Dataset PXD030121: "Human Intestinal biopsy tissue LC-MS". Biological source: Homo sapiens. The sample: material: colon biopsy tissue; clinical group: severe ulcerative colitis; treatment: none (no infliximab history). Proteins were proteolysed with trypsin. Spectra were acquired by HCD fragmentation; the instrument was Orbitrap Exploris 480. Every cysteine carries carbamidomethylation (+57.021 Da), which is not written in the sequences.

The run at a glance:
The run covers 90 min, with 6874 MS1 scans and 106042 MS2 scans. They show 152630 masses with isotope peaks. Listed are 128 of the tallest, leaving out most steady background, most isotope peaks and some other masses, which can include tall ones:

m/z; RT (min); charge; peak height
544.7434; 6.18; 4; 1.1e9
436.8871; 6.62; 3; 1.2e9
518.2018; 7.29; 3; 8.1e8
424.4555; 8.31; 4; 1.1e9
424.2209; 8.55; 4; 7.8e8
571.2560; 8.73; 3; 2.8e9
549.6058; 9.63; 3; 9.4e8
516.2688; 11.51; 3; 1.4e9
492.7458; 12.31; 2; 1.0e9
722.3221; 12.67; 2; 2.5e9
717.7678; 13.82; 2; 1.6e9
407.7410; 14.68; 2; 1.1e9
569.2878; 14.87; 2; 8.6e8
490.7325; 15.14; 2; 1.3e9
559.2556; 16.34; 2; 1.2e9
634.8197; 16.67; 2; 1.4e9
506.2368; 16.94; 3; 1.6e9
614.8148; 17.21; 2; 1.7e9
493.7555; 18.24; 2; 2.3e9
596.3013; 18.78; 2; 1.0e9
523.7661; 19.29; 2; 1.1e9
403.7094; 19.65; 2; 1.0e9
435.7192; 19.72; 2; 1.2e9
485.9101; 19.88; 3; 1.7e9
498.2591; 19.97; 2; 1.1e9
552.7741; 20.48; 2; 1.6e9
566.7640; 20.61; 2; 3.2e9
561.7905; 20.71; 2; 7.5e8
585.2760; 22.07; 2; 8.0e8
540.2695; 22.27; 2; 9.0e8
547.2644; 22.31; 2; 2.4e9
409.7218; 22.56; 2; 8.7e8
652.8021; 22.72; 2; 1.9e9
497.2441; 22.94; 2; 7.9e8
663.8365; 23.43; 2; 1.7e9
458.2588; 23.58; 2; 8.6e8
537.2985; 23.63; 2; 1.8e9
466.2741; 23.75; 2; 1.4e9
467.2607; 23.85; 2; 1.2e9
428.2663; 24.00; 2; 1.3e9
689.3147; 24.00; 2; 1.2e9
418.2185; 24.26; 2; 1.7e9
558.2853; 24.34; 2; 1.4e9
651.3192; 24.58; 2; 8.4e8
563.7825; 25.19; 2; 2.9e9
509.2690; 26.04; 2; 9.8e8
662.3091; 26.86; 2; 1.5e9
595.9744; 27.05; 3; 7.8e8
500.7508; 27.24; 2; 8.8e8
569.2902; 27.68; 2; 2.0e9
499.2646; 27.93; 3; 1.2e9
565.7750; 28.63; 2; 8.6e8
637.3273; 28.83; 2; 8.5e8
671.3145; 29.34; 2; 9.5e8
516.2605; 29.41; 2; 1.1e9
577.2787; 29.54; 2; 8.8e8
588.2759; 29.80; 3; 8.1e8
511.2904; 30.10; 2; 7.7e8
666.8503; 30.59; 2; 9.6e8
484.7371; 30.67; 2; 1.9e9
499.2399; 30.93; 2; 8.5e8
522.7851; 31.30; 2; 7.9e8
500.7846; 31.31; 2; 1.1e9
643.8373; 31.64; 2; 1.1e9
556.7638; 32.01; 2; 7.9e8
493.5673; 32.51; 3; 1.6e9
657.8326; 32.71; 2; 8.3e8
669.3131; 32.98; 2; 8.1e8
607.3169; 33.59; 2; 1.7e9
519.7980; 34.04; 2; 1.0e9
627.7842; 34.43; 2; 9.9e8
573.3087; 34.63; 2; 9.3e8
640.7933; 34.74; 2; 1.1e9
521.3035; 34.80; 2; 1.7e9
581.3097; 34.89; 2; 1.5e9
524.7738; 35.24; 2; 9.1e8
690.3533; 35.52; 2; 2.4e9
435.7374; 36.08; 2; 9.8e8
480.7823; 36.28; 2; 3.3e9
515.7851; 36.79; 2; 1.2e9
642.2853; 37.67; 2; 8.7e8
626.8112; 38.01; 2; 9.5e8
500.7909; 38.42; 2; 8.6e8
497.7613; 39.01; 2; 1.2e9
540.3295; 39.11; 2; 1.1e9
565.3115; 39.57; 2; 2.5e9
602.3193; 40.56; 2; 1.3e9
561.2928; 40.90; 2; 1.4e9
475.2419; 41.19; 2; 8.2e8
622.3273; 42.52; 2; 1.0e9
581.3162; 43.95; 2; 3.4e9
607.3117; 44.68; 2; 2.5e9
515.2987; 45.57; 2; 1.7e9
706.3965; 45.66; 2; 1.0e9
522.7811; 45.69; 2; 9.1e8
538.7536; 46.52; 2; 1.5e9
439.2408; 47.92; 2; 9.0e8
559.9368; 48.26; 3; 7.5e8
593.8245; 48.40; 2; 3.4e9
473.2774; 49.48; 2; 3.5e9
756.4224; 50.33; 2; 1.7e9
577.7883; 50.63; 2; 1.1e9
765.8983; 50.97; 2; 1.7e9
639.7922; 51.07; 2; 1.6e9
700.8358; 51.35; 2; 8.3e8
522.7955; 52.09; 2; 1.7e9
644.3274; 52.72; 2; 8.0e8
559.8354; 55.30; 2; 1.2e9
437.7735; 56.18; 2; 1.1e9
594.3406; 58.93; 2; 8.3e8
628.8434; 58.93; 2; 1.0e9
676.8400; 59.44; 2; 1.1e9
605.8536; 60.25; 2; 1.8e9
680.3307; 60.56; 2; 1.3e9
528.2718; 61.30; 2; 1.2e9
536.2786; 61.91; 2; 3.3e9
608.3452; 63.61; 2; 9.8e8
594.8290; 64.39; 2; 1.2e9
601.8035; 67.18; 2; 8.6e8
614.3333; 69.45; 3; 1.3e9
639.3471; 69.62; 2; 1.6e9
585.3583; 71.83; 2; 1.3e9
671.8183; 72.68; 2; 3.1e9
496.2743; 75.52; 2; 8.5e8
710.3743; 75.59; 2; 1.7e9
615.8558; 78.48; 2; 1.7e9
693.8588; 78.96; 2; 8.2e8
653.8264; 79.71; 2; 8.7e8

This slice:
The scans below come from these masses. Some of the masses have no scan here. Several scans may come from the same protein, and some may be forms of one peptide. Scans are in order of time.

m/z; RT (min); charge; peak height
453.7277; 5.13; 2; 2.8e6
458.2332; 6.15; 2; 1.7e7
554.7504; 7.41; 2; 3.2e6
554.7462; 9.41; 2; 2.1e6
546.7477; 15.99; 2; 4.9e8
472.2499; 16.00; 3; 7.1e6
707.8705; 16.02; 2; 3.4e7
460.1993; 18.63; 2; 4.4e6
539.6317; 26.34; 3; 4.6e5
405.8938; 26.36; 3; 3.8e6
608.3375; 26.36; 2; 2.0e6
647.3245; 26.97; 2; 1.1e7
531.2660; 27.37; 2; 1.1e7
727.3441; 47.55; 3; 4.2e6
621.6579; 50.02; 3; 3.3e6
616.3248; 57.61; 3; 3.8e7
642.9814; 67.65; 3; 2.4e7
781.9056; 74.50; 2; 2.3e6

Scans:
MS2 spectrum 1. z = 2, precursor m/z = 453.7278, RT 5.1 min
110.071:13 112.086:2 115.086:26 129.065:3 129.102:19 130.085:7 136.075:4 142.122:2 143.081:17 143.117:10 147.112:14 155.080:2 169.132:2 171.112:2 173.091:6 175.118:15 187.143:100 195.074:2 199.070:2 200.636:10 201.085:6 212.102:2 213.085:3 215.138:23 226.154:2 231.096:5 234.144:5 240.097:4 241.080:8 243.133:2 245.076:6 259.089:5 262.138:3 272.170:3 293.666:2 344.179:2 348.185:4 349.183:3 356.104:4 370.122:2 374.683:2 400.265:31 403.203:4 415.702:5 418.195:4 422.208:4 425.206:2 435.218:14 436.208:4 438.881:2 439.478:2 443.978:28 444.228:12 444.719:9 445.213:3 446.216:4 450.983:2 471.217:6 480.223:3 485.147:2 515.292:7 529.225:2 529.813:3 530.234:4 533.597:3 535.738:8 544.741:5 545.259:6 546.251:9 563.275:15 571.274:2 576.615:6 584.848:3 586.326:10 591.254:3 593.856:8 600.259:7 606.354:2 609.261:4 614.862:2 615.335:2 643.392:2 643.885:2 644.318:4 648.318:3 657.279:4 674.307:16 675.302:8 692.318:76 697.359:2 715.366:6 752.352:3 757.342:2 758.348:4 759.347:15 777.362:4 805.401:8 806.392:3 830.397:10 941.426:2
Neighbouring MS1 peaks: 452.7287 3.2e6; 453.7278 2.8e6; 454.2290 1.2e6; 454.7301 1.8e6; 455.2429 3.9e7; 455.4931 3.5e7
Peak labels: y1 at 147.112, y2 at 234.144, y3 at 348.185, y4 at 435.218, y5 at 563.275, y6 at 692.318, y7 at 805.401, y7²⁺ at 403.203, b2 at 215.138, b3 at 344.179, y1-H2O at 129.102, y1-NH3 at 130.085, y4-NH3 at 418.195, y5-NH3 at 546.251, y6-H2O at 674.307, a2 at 187.143, p-H2O²⁺ at 444.719, p-NH3²⁺ at 445.213, internal-LE at 243.133
Sequence: TLEQSNSK (0.99)

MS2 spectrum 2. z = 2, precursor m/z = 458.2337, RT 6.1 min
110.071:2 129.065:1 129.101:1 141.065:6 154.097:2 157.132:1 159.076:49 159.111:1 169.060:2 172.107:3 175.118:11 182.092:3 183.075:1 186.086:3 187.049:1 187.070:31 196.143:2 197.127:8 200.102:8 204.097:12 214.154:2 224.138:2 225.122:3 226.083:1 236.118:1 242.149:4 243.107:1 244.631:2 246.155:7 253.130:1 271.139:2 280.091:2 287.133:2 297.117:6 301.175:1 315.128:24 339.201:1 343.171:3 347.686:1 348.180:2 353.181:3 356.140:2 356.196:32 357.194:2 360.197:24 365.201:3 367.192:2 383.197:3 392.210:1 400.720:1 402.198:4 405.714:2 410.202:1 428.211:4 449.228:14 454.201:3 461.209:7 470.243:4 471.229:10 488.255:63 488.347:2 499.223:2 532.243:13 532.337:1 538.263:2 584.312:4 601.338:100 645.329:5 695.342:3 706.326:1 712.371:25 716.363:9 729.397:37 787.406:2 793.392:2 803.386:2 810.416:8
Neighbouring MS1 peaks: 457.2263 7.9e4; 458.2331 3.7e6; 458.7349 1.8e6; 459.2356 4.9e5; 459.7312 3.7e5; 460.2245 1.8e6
Peak labels: y1 at 175.118, y2 at 246.155, y3 at 360.197, y4 at 488.255, y4²⁺ at 244.631, y5 at 601.338, y5²⁺ at 301.175, y6 at 729.397, y6²⁺ at 365.201, y7²⁺ at 400.720, b2 at 187.070, b3 at 315.128, b4 at 428.211, y3-NH3 at 343.171, y4-H2O at 470.243, y4-NH3 at 471.229, y4-NH3²⁺ at 236.118, y5-NH3 at 584.312, y6-NH3 at 712.371, y7-NH3²⁺ at 392.210, b2-H2O at 169.060, b3-H2O at 297.117, b4-H2O at 410.202, b5-H2O at 538.263, a2 at 159.076, a3 at 287.133, p-H2O²⁺ at 449.228, internal-AQ-CO at 172.107, internal-NA at 186.086, internal-AQ at 200.102, internal-QL-CO at 214.154, internal-QL at 242.149, internal-QN at 243.107
Sequence: DAQLQNAR (0.99)

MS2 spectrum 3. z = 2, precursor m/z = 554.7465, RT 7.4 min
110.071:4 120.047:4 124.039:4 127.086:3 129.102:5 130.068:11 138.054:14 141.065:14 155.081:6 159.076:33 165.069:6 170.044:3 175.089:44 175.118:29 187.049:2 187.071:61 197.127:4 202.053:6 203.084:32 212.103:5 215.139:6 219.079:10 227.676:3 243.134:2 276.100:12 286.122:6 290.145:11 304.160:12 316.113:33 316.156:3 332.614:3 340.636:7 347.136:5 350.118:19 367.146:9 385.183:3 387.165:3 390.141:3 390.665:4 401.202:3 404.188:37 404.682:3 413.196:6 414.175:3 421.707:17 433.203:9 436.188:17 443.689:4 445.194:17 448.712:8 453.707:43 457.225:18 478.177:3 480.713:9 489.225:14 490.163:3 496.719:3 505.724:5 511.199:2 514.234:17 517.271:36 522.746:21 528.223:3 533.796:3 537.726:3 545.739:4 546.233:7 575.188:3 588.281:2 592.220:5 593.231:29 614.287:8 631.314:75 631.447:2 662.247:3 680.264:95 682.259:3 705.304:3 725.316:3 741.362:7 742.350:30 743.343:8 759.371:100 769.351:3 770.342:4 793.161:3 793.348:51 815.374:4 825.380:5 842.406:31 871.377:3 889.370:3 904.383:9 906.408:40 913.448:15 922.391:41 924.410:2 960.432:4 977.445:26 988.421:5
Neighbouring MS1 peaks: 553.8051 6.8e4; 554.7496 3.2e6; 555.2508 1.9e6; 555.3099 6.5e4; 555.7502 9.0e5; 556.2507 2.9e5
Peak labels: y1 at 175.118, y2 at 290.145, y3 at 404.188, y4 at 517.271, y5 at 631.314, y5²⁺ at 316.156, y6 at 759.371, y7 at 906.408, y7²⁺ at 453.707, y8 at 977.445, y8²⁺ at 489.225, b2 at 203.084, b3 at 350.118, b4 at 478.177, b5 at 592.220, b6 at 705.304, y3-NH3 at 387.165, y5-NH3 at 614.287, y6-H2O at 741.362, y6-NH3 at 742.350, y7-CH4SO at 842.406, y7-CH4SO²⁺ at 421.707, y7-NH3²⁺ at 445.194, y8-CH4SO at 913.448, y8-CH4SO²⁺ at 457.225, y8-NH3²⁺ at 480.713, b3-CH4SO at 286.122, b5-CH4SO at 528.223, b5-NH3 at 575.188, a2 at 175.089, p-CH4SO²⁺ at 522.746, p-H2O²⁺ at 545.739, p-NH3²⁺ at 546.233, internal-AM[Oxidation] at 219.079, internal-M[Oxidation]Q at 276.100, internal-AM[Oxidation]Q at 347.136, internal-M[Oxidation]QN at 390.141
Sequence: MAM[Oxidation]QNLNDR (0.99)
Probable second peptide in the scan: GEELSCEER (2+), giving b2 at 187.071, y2 at 304.160, b3 at 316.113, y3 at 433.203, y4 at 593.231, y5 at 680.264, y6 at 793.348, y7 at 922.391

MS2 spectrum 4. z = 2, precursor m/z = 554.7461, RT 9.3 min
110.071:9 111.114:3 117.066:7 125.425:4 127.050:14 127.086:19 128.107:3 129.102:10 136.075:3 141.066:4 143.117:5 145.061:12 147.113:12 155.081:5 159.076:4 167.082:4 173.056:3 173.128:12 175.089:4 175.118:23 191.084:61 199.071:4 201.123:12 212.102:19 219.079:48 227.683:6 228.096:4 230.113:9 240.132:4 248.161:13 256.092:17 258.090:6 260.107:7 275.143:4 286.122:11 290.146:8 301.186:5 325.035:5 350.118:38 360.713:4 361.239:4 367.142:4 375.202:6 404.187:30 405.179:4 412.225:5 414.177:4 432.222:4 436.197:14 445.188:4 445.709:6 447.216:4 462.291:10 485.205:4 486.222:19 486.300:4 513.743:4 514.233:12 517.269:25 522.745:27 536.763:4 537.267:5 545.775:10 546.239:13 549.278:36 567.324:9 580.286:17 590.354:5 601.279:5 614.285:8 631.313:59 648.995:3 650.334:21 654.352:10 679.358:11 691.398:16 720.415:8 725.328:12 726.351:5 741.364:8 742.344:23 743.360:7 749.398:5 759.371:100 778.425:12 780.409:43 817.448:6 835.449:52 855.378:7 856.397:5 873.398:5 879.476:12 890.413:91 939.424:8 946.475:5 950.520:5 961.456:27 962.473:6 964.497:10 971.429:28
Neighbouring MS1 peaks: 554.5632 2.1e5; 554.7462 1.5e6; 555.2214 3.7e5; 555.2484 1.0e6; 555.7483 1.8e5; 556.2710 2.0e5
Same precursor as scan 3, but 2 min later. A modification may sit on another residue here, which would move the fragments between the two sites. Recurring here: scan 3's b3, y1, y2, y3, y4, y5 and y6.
Peak labels: y1 at 175.118, y2 at 290.146, y3 at 404.187, y4 at 517.269, y5 at 631.313, y6 at 759.371, y7 at 890.413, y7²⁺ at 445.709, y8 at 961.456, b2 at 219.079, b3 at 350.118, y5-NH3 at 614.285, y6-H2O at 741.364, y6-NH3 at 742.344, b2-CH4SO at 155.081, b3-CH4SO at 286.122, b4-CH4SO at 414.177, a2 at 191.084, p-CH4SO²⁺ at 522.745, internal-MQ at 260.107
Sequence: M[Oxidation]AMQNLNDR (0.99)

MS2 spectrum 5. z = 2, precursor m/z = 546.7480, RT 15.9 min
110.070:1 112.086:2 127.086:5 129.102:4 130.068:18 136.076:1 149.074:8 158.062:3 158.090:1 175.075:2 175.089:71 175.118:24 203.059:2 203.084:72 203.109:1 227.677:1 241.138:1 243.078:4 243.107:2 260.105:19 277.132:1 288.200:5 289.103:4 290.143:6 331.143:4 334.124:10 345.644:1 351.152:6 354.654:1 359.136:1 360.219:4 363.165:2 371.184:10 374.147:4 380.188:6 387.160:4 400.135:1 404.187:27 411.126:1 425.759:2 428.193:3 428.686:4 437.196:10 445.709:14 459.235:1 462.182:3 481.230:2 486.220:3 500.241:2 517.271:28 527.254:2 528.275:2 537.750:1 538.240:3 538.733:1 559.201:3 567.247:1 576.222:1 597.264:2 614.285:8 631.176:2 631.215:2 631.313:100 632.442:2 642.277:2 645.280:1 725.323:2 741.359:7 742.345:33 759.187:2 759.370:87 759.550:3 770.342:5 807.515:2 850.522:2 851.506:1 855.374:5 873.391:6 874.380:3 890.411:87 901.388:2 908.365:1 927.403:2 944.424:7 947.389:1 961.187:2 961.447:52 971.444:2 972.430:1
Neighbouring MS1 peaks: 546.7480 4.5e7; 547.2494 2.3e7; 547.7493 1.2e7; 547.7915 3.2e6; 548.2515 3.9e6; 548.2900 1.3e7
Relative to scan 4, this peptide measures about 16.00 Da lighter. Shared peaks include scan 4's y2, y3, y4, y5, y6, y7, y7²⁺ and y8. Moved by the same mass: that scan's b2 to 203.084, b3 to 334.124.
Peak labels: y1 at 175.118, y2 at 290.143, y3 at 404.187, y4 at 517.271, y5 at 631.313, y6 at 759.370, y6²⁺ at 380.188, y7 at 890.411, y7²⁺ at 445.709, y8 at 961.447, y8²⁺ at 481.230, b2 at 203.084, b3 at 334.124, b4 at 462.182, b5 at 576.222, y1-NH3 at 158.090, y3-NH3 at 387.160, y4-NH3 at 500.241, y5-NH3 at 614.285, y6-H2O at 741.359, y6-NH3 at 742.345, y6-H2O²⁺ at 371.184, y7-NH3 at 873.391, y7-NH3²⁺ at 437.196, y8-NH3 at 944.424, b5-NH3 at 559.201, a2 at 175.089, internal-QN at 243.107, internal-MQ at 260.105, internal-AMQ at 331.143, internal-MQN at 374.147, R-NH3 immonium at 112.086
Sequence: MAMQNLNDR (0.99)

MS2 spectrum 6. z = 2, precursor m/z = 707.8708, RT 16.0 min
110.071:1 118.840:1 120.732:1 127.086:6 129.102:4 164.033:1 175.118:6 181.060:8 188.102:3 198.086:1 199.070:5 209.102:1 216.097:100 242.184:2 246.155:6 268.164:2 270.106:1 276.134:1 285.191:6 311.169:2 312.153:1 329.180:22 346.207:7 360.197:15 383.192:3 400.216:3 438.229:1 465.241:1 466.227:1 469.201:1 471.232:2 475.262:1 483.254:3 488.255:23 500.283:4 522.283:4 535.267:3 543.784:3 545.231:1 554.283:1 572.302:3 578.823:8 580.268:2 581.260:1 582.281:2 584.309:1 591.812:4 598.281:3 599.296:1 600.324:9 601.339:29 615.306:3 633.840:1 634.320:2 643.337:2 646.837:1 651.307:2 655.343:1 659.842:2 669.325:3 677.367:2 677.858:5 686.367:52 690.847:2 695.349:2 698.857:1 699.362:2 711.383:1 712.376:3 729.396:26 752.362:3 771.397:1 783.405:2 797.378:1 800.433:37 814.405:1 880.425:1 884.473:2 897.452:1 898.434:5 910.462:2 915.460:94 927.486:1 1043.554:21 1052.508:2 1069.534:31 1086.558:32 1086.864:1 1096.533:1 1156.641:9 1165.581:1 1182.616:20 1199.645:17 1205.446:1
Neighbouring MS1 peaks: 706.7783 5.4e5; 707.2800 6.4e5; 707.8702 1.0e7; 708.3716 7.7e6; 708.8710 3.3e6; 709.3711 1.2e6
Relative to scan 2, this peptide measures about 499.27 Da heavier. The peaks in common include that scan's y1, y2, y3, y4, y5 and y6. Moved by the same mass: scan 2's b3 to 814.405 (b7 here), b4 to 927.486 (b8 here).
Peak labels: y1 at 175.118, y2 at 246.155, y3 at 360.197, y4 at 488.255, y5 at 601.339, y6 at 729.396, y7 at 800.433, y8 at 915.460, y9 at 1086.558, y9²⁺ at 543.784, y10 at 1199.645, y10²⁺ at 600.324, b2 at 216.097, b3 at 329.180, b4 at 500.283, b5 at 615.306, b7 at 814.405, b8 at 927.486, y4-NH3 at 471.232, y5-NH3 at 584.309, y6-NH3 at 712.376, y7-NH3 at 783.405, y8-H2O at 897.452, y8-NH3 at 898.434, y9-NH3 at 1069.534, y9-NH3²⁺ at 535.267, y10-NH3 at 1182.616, y10-NH3²⁺ at 591.812, y11-H2O²⁺ at 655.343, b2-H2O at 198.086, b2-NH3 at 199.070, b3-H2O at 311.169, b3-NH3 at 312.153, b4-NH3 at 483.254, b5-NH3 at 598.281, b7-NH3 at 797.378, b8-NH3 at 910.462, a2 at 188.102, p-NH3²⁺ at 699.362, internal-IK[Carbamyl] at 285.191, internal-IK[Carbamyl]D at 400.216
Sequence: SQIK[Carbamyl]DAQLQNAR (0.90)

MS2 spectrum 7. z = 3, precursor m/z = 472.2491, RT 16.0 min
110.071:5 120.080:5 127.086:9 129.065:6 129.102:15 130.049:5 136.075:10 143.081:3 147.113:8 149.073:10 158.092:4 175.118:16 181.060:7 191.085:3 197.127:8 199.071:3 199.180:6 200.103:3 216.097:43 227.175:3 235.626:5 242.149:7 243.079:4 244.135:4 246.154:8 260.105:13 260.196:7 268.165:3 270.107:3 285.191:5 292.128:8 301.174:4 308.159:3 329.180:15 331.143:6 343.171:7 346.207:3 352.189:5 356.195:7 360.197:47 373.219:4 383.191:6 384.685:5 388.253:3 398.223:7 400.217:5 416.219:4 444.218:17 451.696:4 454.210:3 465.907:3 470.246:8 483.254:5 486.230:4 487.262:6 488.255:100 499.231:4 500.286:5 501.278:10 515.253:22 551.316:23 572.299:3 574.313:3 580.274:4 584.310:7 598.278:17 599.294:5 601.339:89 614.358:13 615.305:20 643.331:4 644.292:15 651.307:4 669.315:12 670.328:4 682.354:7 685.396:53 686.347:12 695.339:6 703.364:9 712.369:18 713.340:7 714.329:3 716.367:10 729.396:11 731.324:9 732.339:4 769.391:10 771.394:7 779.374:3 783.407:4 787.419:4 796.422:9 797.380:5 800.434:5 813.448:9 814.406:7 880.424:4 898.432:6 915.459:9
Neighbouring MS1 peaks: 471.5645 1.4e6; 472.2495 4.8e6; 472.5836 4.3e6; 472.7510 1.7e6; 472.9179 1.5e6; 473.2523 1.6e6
Peak labels: no ion series assigned
Sequence: not identified

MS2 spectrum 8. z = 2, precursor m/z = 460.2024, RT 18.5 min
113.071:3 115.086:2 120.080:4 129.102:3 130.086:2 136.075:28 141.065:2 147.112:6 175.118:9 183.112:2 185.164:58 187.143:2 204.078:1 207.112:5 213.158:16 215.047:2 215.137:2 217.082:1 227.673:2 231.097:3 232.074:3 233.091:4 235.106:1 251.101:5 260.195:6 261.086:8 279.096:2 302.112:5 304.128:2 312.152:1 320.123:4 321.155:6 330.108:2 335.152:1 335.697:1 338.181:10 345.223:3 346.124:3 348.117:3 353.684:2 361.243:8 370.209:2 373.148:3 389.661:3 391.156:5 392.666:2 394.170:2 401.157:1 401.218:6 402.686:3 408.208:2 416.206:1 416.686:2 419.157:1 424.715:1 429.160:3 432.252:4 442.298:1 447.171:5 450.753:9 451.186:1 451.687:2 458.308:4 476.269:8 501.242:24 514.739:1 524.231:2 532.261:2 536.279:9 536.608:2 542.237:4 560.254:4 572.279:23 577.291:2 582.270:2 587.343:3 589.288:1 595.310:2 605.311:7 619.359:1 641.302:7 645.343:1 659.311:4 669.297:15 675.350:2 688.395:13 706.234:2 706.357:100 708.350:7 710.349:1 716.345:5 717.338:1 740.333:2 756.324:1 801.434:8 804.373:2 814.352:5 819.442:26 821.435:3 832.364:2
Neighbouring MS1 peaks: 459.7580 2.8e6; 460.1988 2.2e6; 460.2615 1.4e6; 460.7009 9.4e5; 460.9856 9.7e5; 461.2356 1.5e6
Peak labels: y1 at 175.118, y2 at 338.181, y3 at 501.242, y4 at 572.279, y5 at 659.311, b2 at 261.086, b3 at 348.117, b4 at 419.157, y2-NH3 at 321.155, y5-H2O at 641.302, y6-H2O²⁺ at 402.686, b3-H2O at 330.108, a2 at 233.091, a3 at 320.123, a4 at 391.156, p-NH3²⁺ at 451.687, Y immonium at 136.075
Sequence: D[Dehydrated]YSAYYR (0.65); alternatively DYS[Dehydrated]AYYR (0.20); alternatively none of these (0.15)

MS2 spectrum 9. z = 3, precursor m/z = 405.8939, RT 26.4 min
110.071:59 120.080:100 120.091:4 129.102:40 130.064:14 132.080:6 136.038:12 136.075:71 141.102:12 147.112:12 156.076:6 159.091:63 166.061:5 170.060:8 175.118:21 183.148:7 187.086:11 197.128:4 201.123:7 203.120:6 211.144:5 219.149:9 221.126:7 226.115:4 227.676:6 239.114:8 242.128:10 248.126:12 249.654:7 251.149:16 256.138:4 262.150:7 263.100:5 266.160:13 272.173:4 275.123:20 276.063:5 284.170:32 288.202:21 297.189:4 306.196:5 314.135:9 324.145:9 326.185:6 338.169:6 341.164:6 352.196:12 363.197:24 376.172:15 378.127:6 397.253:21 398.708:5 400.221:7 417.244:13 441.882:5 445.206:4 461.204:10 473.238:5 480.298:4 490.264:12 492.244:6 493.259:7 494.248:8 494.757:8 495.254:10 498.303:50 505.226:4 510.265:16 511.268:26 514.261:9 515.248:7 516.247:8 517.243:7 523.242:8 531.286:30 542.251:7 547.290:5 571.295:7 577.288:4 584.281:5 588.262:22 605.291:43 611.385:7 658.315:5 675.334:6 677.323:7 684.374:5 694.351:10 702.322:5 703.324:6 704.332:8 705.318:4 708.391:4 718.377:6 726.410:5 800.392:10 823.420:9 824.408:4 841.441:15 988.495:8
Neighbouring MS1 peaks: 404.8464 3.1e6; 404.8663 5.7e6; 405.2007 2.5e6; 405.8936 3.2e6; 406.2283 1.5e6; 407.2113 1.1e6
Peak labels: y1 at 147.112, y2 at 284.170, y3 at 397.253, y4 at 498.303, y4²⁺ at 249.654, y5 at 611.385, y5²⁺ at 306.196, y6 at 726.410, y7 at 841.441, y8²⁺ at 494.757, y9³⁺ at 363.197, b4 at 490.264, b5 at 605.291, b6 at 718.377, y1-H2O at 129.102, y2-H2O at 266.160, y5-H2O²⁺ at 297.189, y7-H2O at 823.420, y7-NH3 at 824.408, b2-NH3 at 211.144, b4-NH3 at 473.238, b5-NH3 at 588.262, p-NH3³⁺ at 400.221, internal-TLH at 352.196, internal-FDD at 378.127, H immonium at 110.071, F immonium at 120.080
Sequence: KVFDDLTLHK (0.99)

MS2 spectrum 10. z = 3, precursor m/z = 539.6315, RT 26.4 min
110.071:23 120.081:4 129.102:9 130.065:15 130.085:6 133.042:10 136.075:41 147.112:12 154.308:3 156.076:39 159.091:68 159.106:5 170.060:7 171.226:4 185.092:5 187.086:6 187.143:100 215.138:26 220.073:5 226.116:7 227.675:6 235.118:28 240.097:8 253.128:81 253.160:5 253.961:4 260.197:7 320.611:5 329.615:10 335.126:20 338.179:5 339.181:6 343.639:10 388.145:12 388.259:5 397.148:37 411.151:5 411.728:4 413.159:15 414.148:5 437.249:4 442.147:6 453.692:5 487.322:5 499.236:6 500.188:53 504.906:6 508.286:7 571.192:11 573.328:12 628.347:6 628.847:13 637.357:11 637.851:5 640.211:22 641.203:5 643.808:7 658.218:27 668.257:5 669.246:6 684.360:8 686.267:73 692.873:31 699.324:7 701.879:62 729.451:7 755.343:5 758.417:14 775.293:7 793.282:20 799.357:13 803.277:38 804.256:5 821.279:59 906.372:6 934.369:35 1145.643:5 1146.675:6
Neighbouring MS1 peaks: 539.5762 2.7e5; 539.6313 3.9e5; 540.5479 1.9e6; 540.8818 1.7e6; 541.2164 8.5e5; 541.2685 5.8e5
Relative to scan 1, the neutral mass is about 710.43 Da heavier. Shared peaks include that scan's b2 and y1. Shifted by that mass, divided by the ion's charge: scan 1's y4 to 1145.643 (y10 here), y7²⁺ to 758.417 (y13²⁺ here).
Peak labels: y1 at 147.112, y2 at 260.197, y3 at 388.259, y4 at 487.322, y6 at 729.451, y10 at 1145.643, y10²⁺ at 573.328, y11²⁺ at 637.357, y12²⁺ at 701.879, y13²⁺ at 758.417, b2 at 215.138, y1-H2O at 129.102, y1-NH3 at 130.085, y11-H2O²⁺ at 628.347, y11-NH3²⁺ at 628.847, y12-H2O²⁺ at 692.873, a2 at 187.143
Sequence: TLEQSNSKLEVQIK (0.99)

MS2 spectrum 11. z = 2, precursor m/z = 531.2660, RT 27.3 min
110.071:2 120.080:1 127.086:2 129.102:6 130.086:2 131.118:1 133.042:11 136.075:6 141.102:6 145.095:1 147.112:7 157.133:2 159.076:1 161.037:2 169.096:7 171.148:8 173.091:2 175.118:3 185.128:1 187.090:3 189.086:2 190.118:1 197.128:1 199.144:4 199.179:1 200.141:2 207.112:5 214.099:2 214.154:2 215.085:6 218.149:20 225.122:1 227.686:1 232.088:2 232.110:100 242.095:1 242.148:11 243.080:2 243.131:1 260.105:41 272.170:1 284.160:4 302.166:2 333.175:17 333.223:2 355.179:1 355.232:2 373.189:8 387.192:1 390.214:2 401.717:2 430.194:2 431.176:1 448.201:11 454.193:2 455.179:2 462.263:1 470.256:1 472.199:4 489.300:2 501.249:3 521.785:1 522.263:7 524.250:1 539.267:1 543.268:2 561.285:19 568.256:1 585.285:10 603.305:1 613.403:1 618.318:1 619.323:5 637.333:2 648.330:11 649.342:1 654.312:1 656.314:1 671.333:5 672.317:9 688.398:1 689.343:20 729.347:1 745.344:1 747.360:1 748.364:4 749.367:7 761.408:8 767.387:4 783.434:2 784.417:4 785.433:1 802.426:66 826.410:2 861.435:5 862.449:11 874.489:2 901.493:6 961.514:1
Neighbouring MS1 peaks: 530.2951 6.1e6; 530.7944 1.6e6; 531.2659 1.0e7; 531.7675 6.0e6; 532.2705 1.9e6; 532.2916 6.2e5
Peak labels: y1 at 147.112, y2 at 218.149, y3 at 333.175, y4 at 448.201, y5 at 561.285, y6 at 689.343, y7 at 802.426, y7²⁺ at 401.717, y8 at 901.493, b2 at 260.105, b3 at 373.189, b4 at 501.249, y1-H2O at 129.102, y1-NH3 at 130.086, y4-H2O at 430.194, y4-NH3 at 431.176, y6-H2O at 671.333, y6-NH3 at 672.317, y7-H2O at 784.417, b2-H2O at 242.095, b3-H2O at 355.179, a1 at 133.042, a2 at 232.110, p-H2O²⁺ at 522.263, internal-LQ-CO at 214.154, internal-LQ at 242.148, internal-LQI at 355.232, internal-LQID at 470.256, internal-QIDN[Deamidated] at 472.199
Sequence: CVLQIDN[Deamidated]AK (0.99)

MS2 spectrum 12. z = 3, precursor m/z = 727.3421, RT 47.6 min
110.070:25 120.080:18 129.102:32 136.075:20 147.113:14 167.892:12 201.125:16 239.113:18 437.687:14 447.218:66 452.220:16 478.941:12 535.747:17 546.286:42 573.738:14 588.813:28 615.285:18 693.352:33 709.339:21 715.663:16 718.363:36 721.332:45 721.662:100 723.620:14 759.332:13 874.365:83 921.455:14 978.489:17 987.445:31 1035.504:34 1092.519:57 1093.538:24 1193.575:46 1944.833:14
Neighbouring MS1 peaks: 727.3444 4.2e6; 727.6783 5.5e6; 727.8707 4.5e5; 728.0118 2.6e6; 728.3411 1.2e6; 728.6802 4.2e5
Peak labels: y1 at 147.113, y4 at 447.218, y5 at 546.286, y6 at 693.352, y8 at 921.455, y9 at 978.489, y10 at 1035.504, y11 at 1092.519, y12 at 1193.575, b2 at 239.113, b4 at 452.220, b5 at 615.285, b7 at 759.332, b8 at 874.365, b8²⁺ at 437.687, b9 at 987.445, y1-H2O at 129.102, b10-H2O²⁺ at 535.747, p-H2O³⁺ at 721.332, p-NH3³⁺ at 721.662, H immonium at 110.070, F immonium at 120.080, Y immonium at 136.075
Sequence: HTVNYGSDLTGGGDLFVGNEK (0.99)

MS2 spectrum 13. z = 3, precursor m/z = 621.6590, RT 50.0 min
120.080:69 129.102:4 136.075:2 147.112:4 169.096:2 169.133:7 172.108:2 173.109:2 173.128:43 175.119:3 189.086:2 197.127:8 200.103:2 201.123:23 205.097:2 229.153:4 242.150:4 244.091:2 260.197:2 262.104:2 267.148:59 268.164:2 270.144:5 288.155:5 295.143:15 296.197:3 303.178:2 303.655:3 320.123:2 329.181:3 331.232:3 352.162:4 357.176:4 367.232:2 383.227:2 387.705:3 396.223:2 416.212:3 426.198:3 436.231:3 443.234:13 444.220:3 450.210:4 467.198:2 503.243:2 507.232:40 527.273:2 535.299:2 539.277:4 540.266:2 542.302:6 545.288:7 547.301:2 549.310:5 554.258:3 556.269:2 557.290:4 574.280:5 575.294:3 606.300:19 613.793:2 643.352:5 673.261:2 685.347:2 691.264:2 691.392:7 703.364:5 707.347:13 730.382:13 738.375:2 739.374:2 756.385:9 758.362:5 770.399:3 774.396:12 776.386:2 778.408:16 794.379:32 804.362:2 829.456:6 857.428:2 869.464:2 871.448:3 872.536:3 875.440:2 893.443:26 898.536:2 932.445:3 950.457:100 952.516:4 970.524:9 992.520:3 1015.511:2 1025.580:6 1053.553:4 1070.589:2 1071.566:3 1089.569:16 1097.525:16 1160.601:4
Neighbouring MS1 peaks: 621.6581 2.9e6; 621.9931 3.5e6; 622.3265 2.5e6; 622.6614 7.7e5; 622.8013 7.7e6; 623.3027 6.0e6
Peak labels: y1 at 175.119, y2 at 303.178, y3 at 450.210, y4 at 507.232, y5 at 606.300, y5²⁺ at 303.655, y6 at 707.347, y7 at 794.379, y8 at 893.443, y9 at 992.520, y10 at 1089.569, y10²⁺ at 545.288, y11 at 1160.601, b2 at 201.123, b3 at 288.155, b7 at 703.364, b8 at 774.396, b9 at 871.448, b10 at 970.524, y4-CH4SO at 443.234, y5-CH4SO at 542.302, y5-NH3²⁺ at 295.143, y6-CH4SO at 643.352, y7-CH4SO at 730.382, y8-H2O at 875.440, y10-H2O at 1071.566, b3-H2O at 270.144, b4-H2O at 357.176, b6-H2O at 557.290, b7-H2O at 685.347, b8-H2O at 756.385, b10-H2O at 952.516, a2 at 173.128, internal-AP at 169.096, internal-PV-CO at 169.133, internal-QA-CO at 172.108, internal-ST at 189.086, internal-PV at 197.127, internal-QA at 200.103, internal-LQ at 242.150, internal-SSS-H2O at 244.091, internal-SSS at 262.104, internal-APV at 268.164, internal-PVV at 296.197, internal-SLQ at 329.181, internal-APVV at 367.232, internal-PVVS at 383.227, internal-QAPV at 396.223, internal-SSLQ at 416.212
Sequence: SLSSSLQAPVVSTVGM[Oxidation]QR (0.99)

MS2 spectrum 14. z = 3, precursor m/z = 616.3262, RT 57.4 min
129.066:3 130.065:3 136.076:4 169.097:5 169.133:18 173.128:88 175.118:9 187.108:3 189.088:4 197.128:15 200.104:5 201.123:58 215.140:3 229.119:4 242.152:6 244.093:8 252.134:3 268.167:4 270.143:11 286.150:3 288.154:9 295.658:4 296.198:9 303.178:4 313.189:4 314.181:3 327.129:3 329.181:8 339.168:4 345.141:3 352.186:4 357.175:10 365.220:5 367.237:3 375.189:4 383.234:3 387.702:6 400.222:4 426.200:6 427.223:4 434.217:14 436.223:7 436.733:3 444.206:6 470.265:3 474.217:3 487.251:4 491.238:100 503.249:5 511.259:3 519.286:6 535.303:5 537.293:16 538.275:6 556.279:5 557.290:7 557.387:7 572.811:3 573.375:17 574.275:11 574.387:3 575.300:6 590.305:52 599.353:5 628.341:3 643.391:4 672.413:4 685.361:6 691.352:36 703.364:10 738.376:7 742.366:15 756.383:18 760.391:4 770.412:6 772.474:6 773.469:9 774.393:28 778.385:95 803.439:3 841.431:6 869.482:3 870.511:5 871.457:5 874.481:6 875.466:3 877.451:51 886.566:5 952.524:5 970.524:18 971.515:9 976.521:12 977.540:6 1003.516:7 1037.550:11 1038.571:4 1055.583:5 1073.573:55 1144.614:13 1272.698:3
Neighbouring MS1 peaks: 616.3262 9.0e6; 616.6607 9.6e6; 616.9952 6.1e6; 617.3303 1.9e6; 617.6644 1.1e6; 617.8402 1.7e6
Compared with scan 13, this peptide measures about 16.00 Da lighter. The peaks in common include that scan's b2, b3, b7, b8, b9, b10, y1 and y2. Moved by the same mass, divided by the ion's charge: scan 13's y3 to 434.217, y4 to 491.238, y5 to 590.305, y5²⁺ to 295.658, y6 to 691.352.
Peak labels: y1 at 175.118, y2 at 303.178, y3 at 434.217, y4 at 491.238, y5 at 590.305, y5²⁺ at 295.658, y6 at 691.352, y7 at 778.385, y8 at 877.451, y9 at 976.521, y10 at 1073.573, y10²⁺ at 537.293, y11 at 1144.614, y11²⁺ at 572.811, b2 at 201.123, b3 at 288.154, b4 at 375.189, b6 at 575.300, b7 at 703.364, b8 at 774.393, b9 at 871.457, b10 at 970.524, y2-NH3 at 286.150, y4-NH3 at 474.217, b3-H2O at 270.143, b4-H2O at 357.175, b5-H2O at 444.206, b6-H2O at 557.290, b7-H2O at 685.361, b8-H2O at 756.383, a2 at 173.128, internal-AP at 169.097, internal-PV-CO at 169.133, internal-VS at 187.108, internal-ST at 189.088, internal-PV at 197.128, internal-QA at 200.104, internal-APV at 268.167, internal-PVV at 296.198, internal-LQA at 313.189, internal-SLQ at 329.181
Sequence: SLSSSLQAPVVSTVGMQR (0.99)

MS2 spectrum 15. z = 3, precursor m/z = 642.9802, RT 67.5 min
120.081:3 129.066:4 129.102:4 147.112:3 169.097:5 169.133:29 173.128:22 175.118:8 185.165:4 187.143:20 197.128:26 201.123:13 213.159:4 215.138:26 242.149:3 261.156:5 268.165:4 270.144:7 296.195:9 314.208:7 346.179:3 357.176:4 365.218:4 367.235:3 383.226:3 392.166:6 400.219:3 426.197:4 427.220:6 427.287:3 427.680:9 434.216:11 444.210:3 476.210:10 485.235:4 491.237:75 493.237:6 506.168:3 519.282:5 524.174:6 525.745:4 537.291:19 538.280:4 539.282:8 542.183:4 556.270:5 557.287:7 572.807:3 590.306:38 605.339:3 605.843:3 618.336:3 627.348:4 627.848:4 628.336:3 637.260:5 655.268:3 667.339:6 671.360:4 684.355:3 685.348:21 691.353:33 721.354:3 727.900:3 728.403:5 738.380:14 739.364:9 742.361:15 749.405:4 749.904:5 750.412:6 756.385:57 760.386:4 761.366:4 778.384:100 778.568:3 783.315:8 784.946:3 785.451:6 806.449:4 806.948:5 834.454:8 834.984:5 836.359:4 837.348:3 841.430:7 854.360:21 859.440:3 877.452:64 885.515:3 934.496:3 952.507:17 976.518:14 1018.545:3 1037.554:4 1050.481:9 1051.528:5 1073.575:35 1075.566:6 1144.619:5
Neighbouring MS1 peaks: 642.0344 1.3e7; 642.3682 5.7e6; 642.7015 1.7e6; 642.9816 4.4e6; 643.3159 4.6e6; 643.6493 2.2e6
Relative to scan 14, the neutral mass is about 79.96 Da heavier. Shared peaks include scan 14's y6, y7, y8, y9, y10, y10²⁺, y11 and y11²⁺. Moved by the same mass: scan 14's b6 to 655.268, b8 to 854.360, b10 to 1050.481.
Peak labels: y1 at 175.118, y3 at 434.216, y4 at 491.237, y5 at 590.306, y6 at 691.353, y6²⁺ at 346.179, y7 at 778.384, y8 at 877.452, y9 at 976.518, y10 at 1073.575, y10²⁺ at 537.291, y11 at 1144.619, y11²⁺ at 572.807, b2 at 201.123, b5 at 542.183, b6 at 655.268, b8 at 854.360, b10 at 1050.481, y8-H2O at 859.440, b3-H3PO4 at 270.144, b4-H3PO4 at 357.176, b5-H3PO4 at 444.210, b5-H2O at 524.174, b6-H3PO4 at 557.287, b6-H2O at 637.260, b7-H3PO4 at 685.348, b8-H3PO4 at 756.385, b8-H2O at 836.359, b10-H3PO4 at 952.507, a2 at 173.128, internal-AP at 169.097, internal-PV-CO at 169.133, internal-PV at 197.128, internal-LQ at 242.149, internal-APV at 268.165, internal-PVV at 296.195, internal-APVV at 367.235, internal-PVVS at 383.226, internal-SLQA at 400.219
Sequence: SLS[Phospho]SSLQAPVVSTVGMQR (0.60); alternatively SLSS[Phospho]SLQAPVVSTVGMQR (0.20); alternatively SLSSS[Phospho]LQAPVVSTVGMQR (0.10); alternatively S[Phospho]LSSSLQAPVVSTVGMQR (0.05)

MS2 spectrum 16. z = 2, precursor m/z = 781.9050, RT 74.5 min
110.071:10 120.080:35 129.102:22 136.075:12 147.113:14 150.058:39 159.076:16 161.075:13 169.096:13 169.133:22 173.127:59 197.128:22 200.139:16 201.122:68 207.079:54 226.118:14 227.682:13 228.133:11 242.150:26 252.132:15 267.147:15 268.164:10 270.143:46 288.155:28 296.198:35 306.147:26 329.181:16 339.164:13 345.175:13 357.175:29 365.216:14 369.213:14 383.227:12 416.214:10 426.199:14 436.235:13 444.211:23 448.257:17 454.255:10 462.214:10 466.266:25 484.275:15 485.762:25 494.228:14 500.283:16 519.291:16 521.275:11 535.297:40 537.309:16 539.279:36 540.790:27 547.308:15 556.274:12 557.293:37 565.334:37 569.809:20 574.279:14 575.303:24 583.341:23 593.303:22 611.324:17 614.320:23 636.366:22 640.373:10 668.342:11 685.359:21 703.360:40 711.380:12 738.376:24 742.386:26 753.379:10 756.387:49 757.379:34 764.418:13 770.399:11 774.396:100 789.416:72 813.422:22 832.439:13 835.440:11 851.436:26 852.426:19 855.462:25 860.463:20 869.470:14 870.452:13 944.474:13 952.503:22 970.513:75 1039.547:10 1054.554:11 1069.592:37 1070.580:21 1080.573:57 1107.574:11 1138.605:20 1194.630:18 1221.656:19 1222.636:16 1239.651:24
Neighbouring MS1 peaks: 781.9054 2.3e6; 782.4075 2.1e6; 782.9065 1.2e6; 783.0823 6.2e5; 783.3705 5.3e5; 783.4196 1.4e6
Against scan 14, the neutral mass is about 284.16 Da lighter. Recurring here: that scan's b2, b3, b6, b7, b8 and b10. Moved by the same mass: that scan's y3 to 150.058 (y1 here), y4 to 207.079 (y2 here), y5 to 306.147 (y3 here), y7 to 494.228 (y5 here), y8 to 593.303 (y6 here).
Peak labels: y1 at 150.058, y2 at 207.079, y3 at 306.147, y5 at 494.228, y6 at 593.303, y8 at 789.416, y9 at 860.463, b2 at 201.122, b3 at 288.155, b5 at 462.214, b6 at 575.303, b7 at 703.360, b8 at 774.396, b10 at 970.513, b11 at 1069.592, b3-H2O at 270.143, b4-H2O at 357.175, b5-H2O at 444.211, b6-H2O at 557.293, b7-H2O at 685.359, b8-H2O at 756.387, b8-NH3 at 757.379, b10-H2O at 952.503, b12-H2O at 1138.605, b13-H2O at 1239.651, a2 at 173.127, a6 at 547.308, internal-AP at 169.096, internal-PV-CO at 169.133, internal-PV at 197.128, internal-LQ at 242.150, internal-APV at 268.164, internal-PVV at 296.198, internal-SLQ at 329.181, internal-STVG at 345.175, internal-PVVS at 383.227, internal-SSLQ at 416.214, internal-PVVST at 484.275, internal-PVVSTV at 583.341
Sequence: SLSSSLQAPVVSTVGM (0.99)

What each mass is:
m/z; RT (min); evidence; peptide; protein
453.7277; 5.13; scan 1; TLEQSNSK; KRT20 (or a close relative)
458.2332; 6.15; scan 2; DAQLQNAR; KRT20 (or a close relative)
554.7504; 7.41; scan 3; MAM[Oxidation]QNLNDR; KRT20 (or a close relative)
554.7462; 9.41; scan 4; M[Oxidation]AMQNLNDR; KRT20 (or a close relative)
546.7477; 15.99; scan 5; MAMQNLNDR; KRT20 (or a close relative)
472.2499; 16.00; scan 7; not assigned; -
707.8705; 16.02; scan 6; SQIK[Carbamyl]DAQLQNAR; KRT20 (or a close relative)
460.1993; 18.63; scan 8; D[Dehydrated]YSAYYR (site uncertain); KRT20 (or a close relative)
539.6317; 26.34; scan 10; TLEQSNSKLEVQIK; KRT20 (or a close relative)
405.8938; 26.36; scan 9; KVFDDLTLHK; KRT20 (or a close relative)
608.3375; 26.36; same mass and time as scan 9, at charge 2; KVFDDLTLHK; KRT20 (or a close relative)
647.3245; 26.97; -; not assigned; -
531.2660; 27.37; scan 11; CVLQIDN[Deamidated]AK; KRT20 (or a close relative)
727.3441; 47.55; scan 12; HTVNYGSDLTGGGDLFVGNEK; KRT20 (or a close relative)
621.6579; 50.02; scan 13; SLSSSLQAPVVSTVGM[Oxidation]QR; KRT20 (or a close relative)
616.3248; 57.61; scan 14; SLSSSLQAPVVSTVGMQR; KRT20 (or a close relative)
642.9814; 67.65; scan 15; SLS[Phospho]SSLQAPVVSTVGMQR (site uncertain); KRT20 (or a close relative)
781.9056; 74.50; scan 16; SLSSSLQAPVVSTVGM; KRT20 (or a close relative)

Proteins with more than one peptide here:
- Scans 1, 2, 3, 4, 5, 6, 8, 9, 10, 11, 12, 13, 14, 15 and 16: 11 peptides of Keratin, type I cytoskeletal 20 (KRT20, P35900). These scans cover residues 11-28, 51-80, 90-103, 116-122, 129-149 and 178-187 of its 424 residues.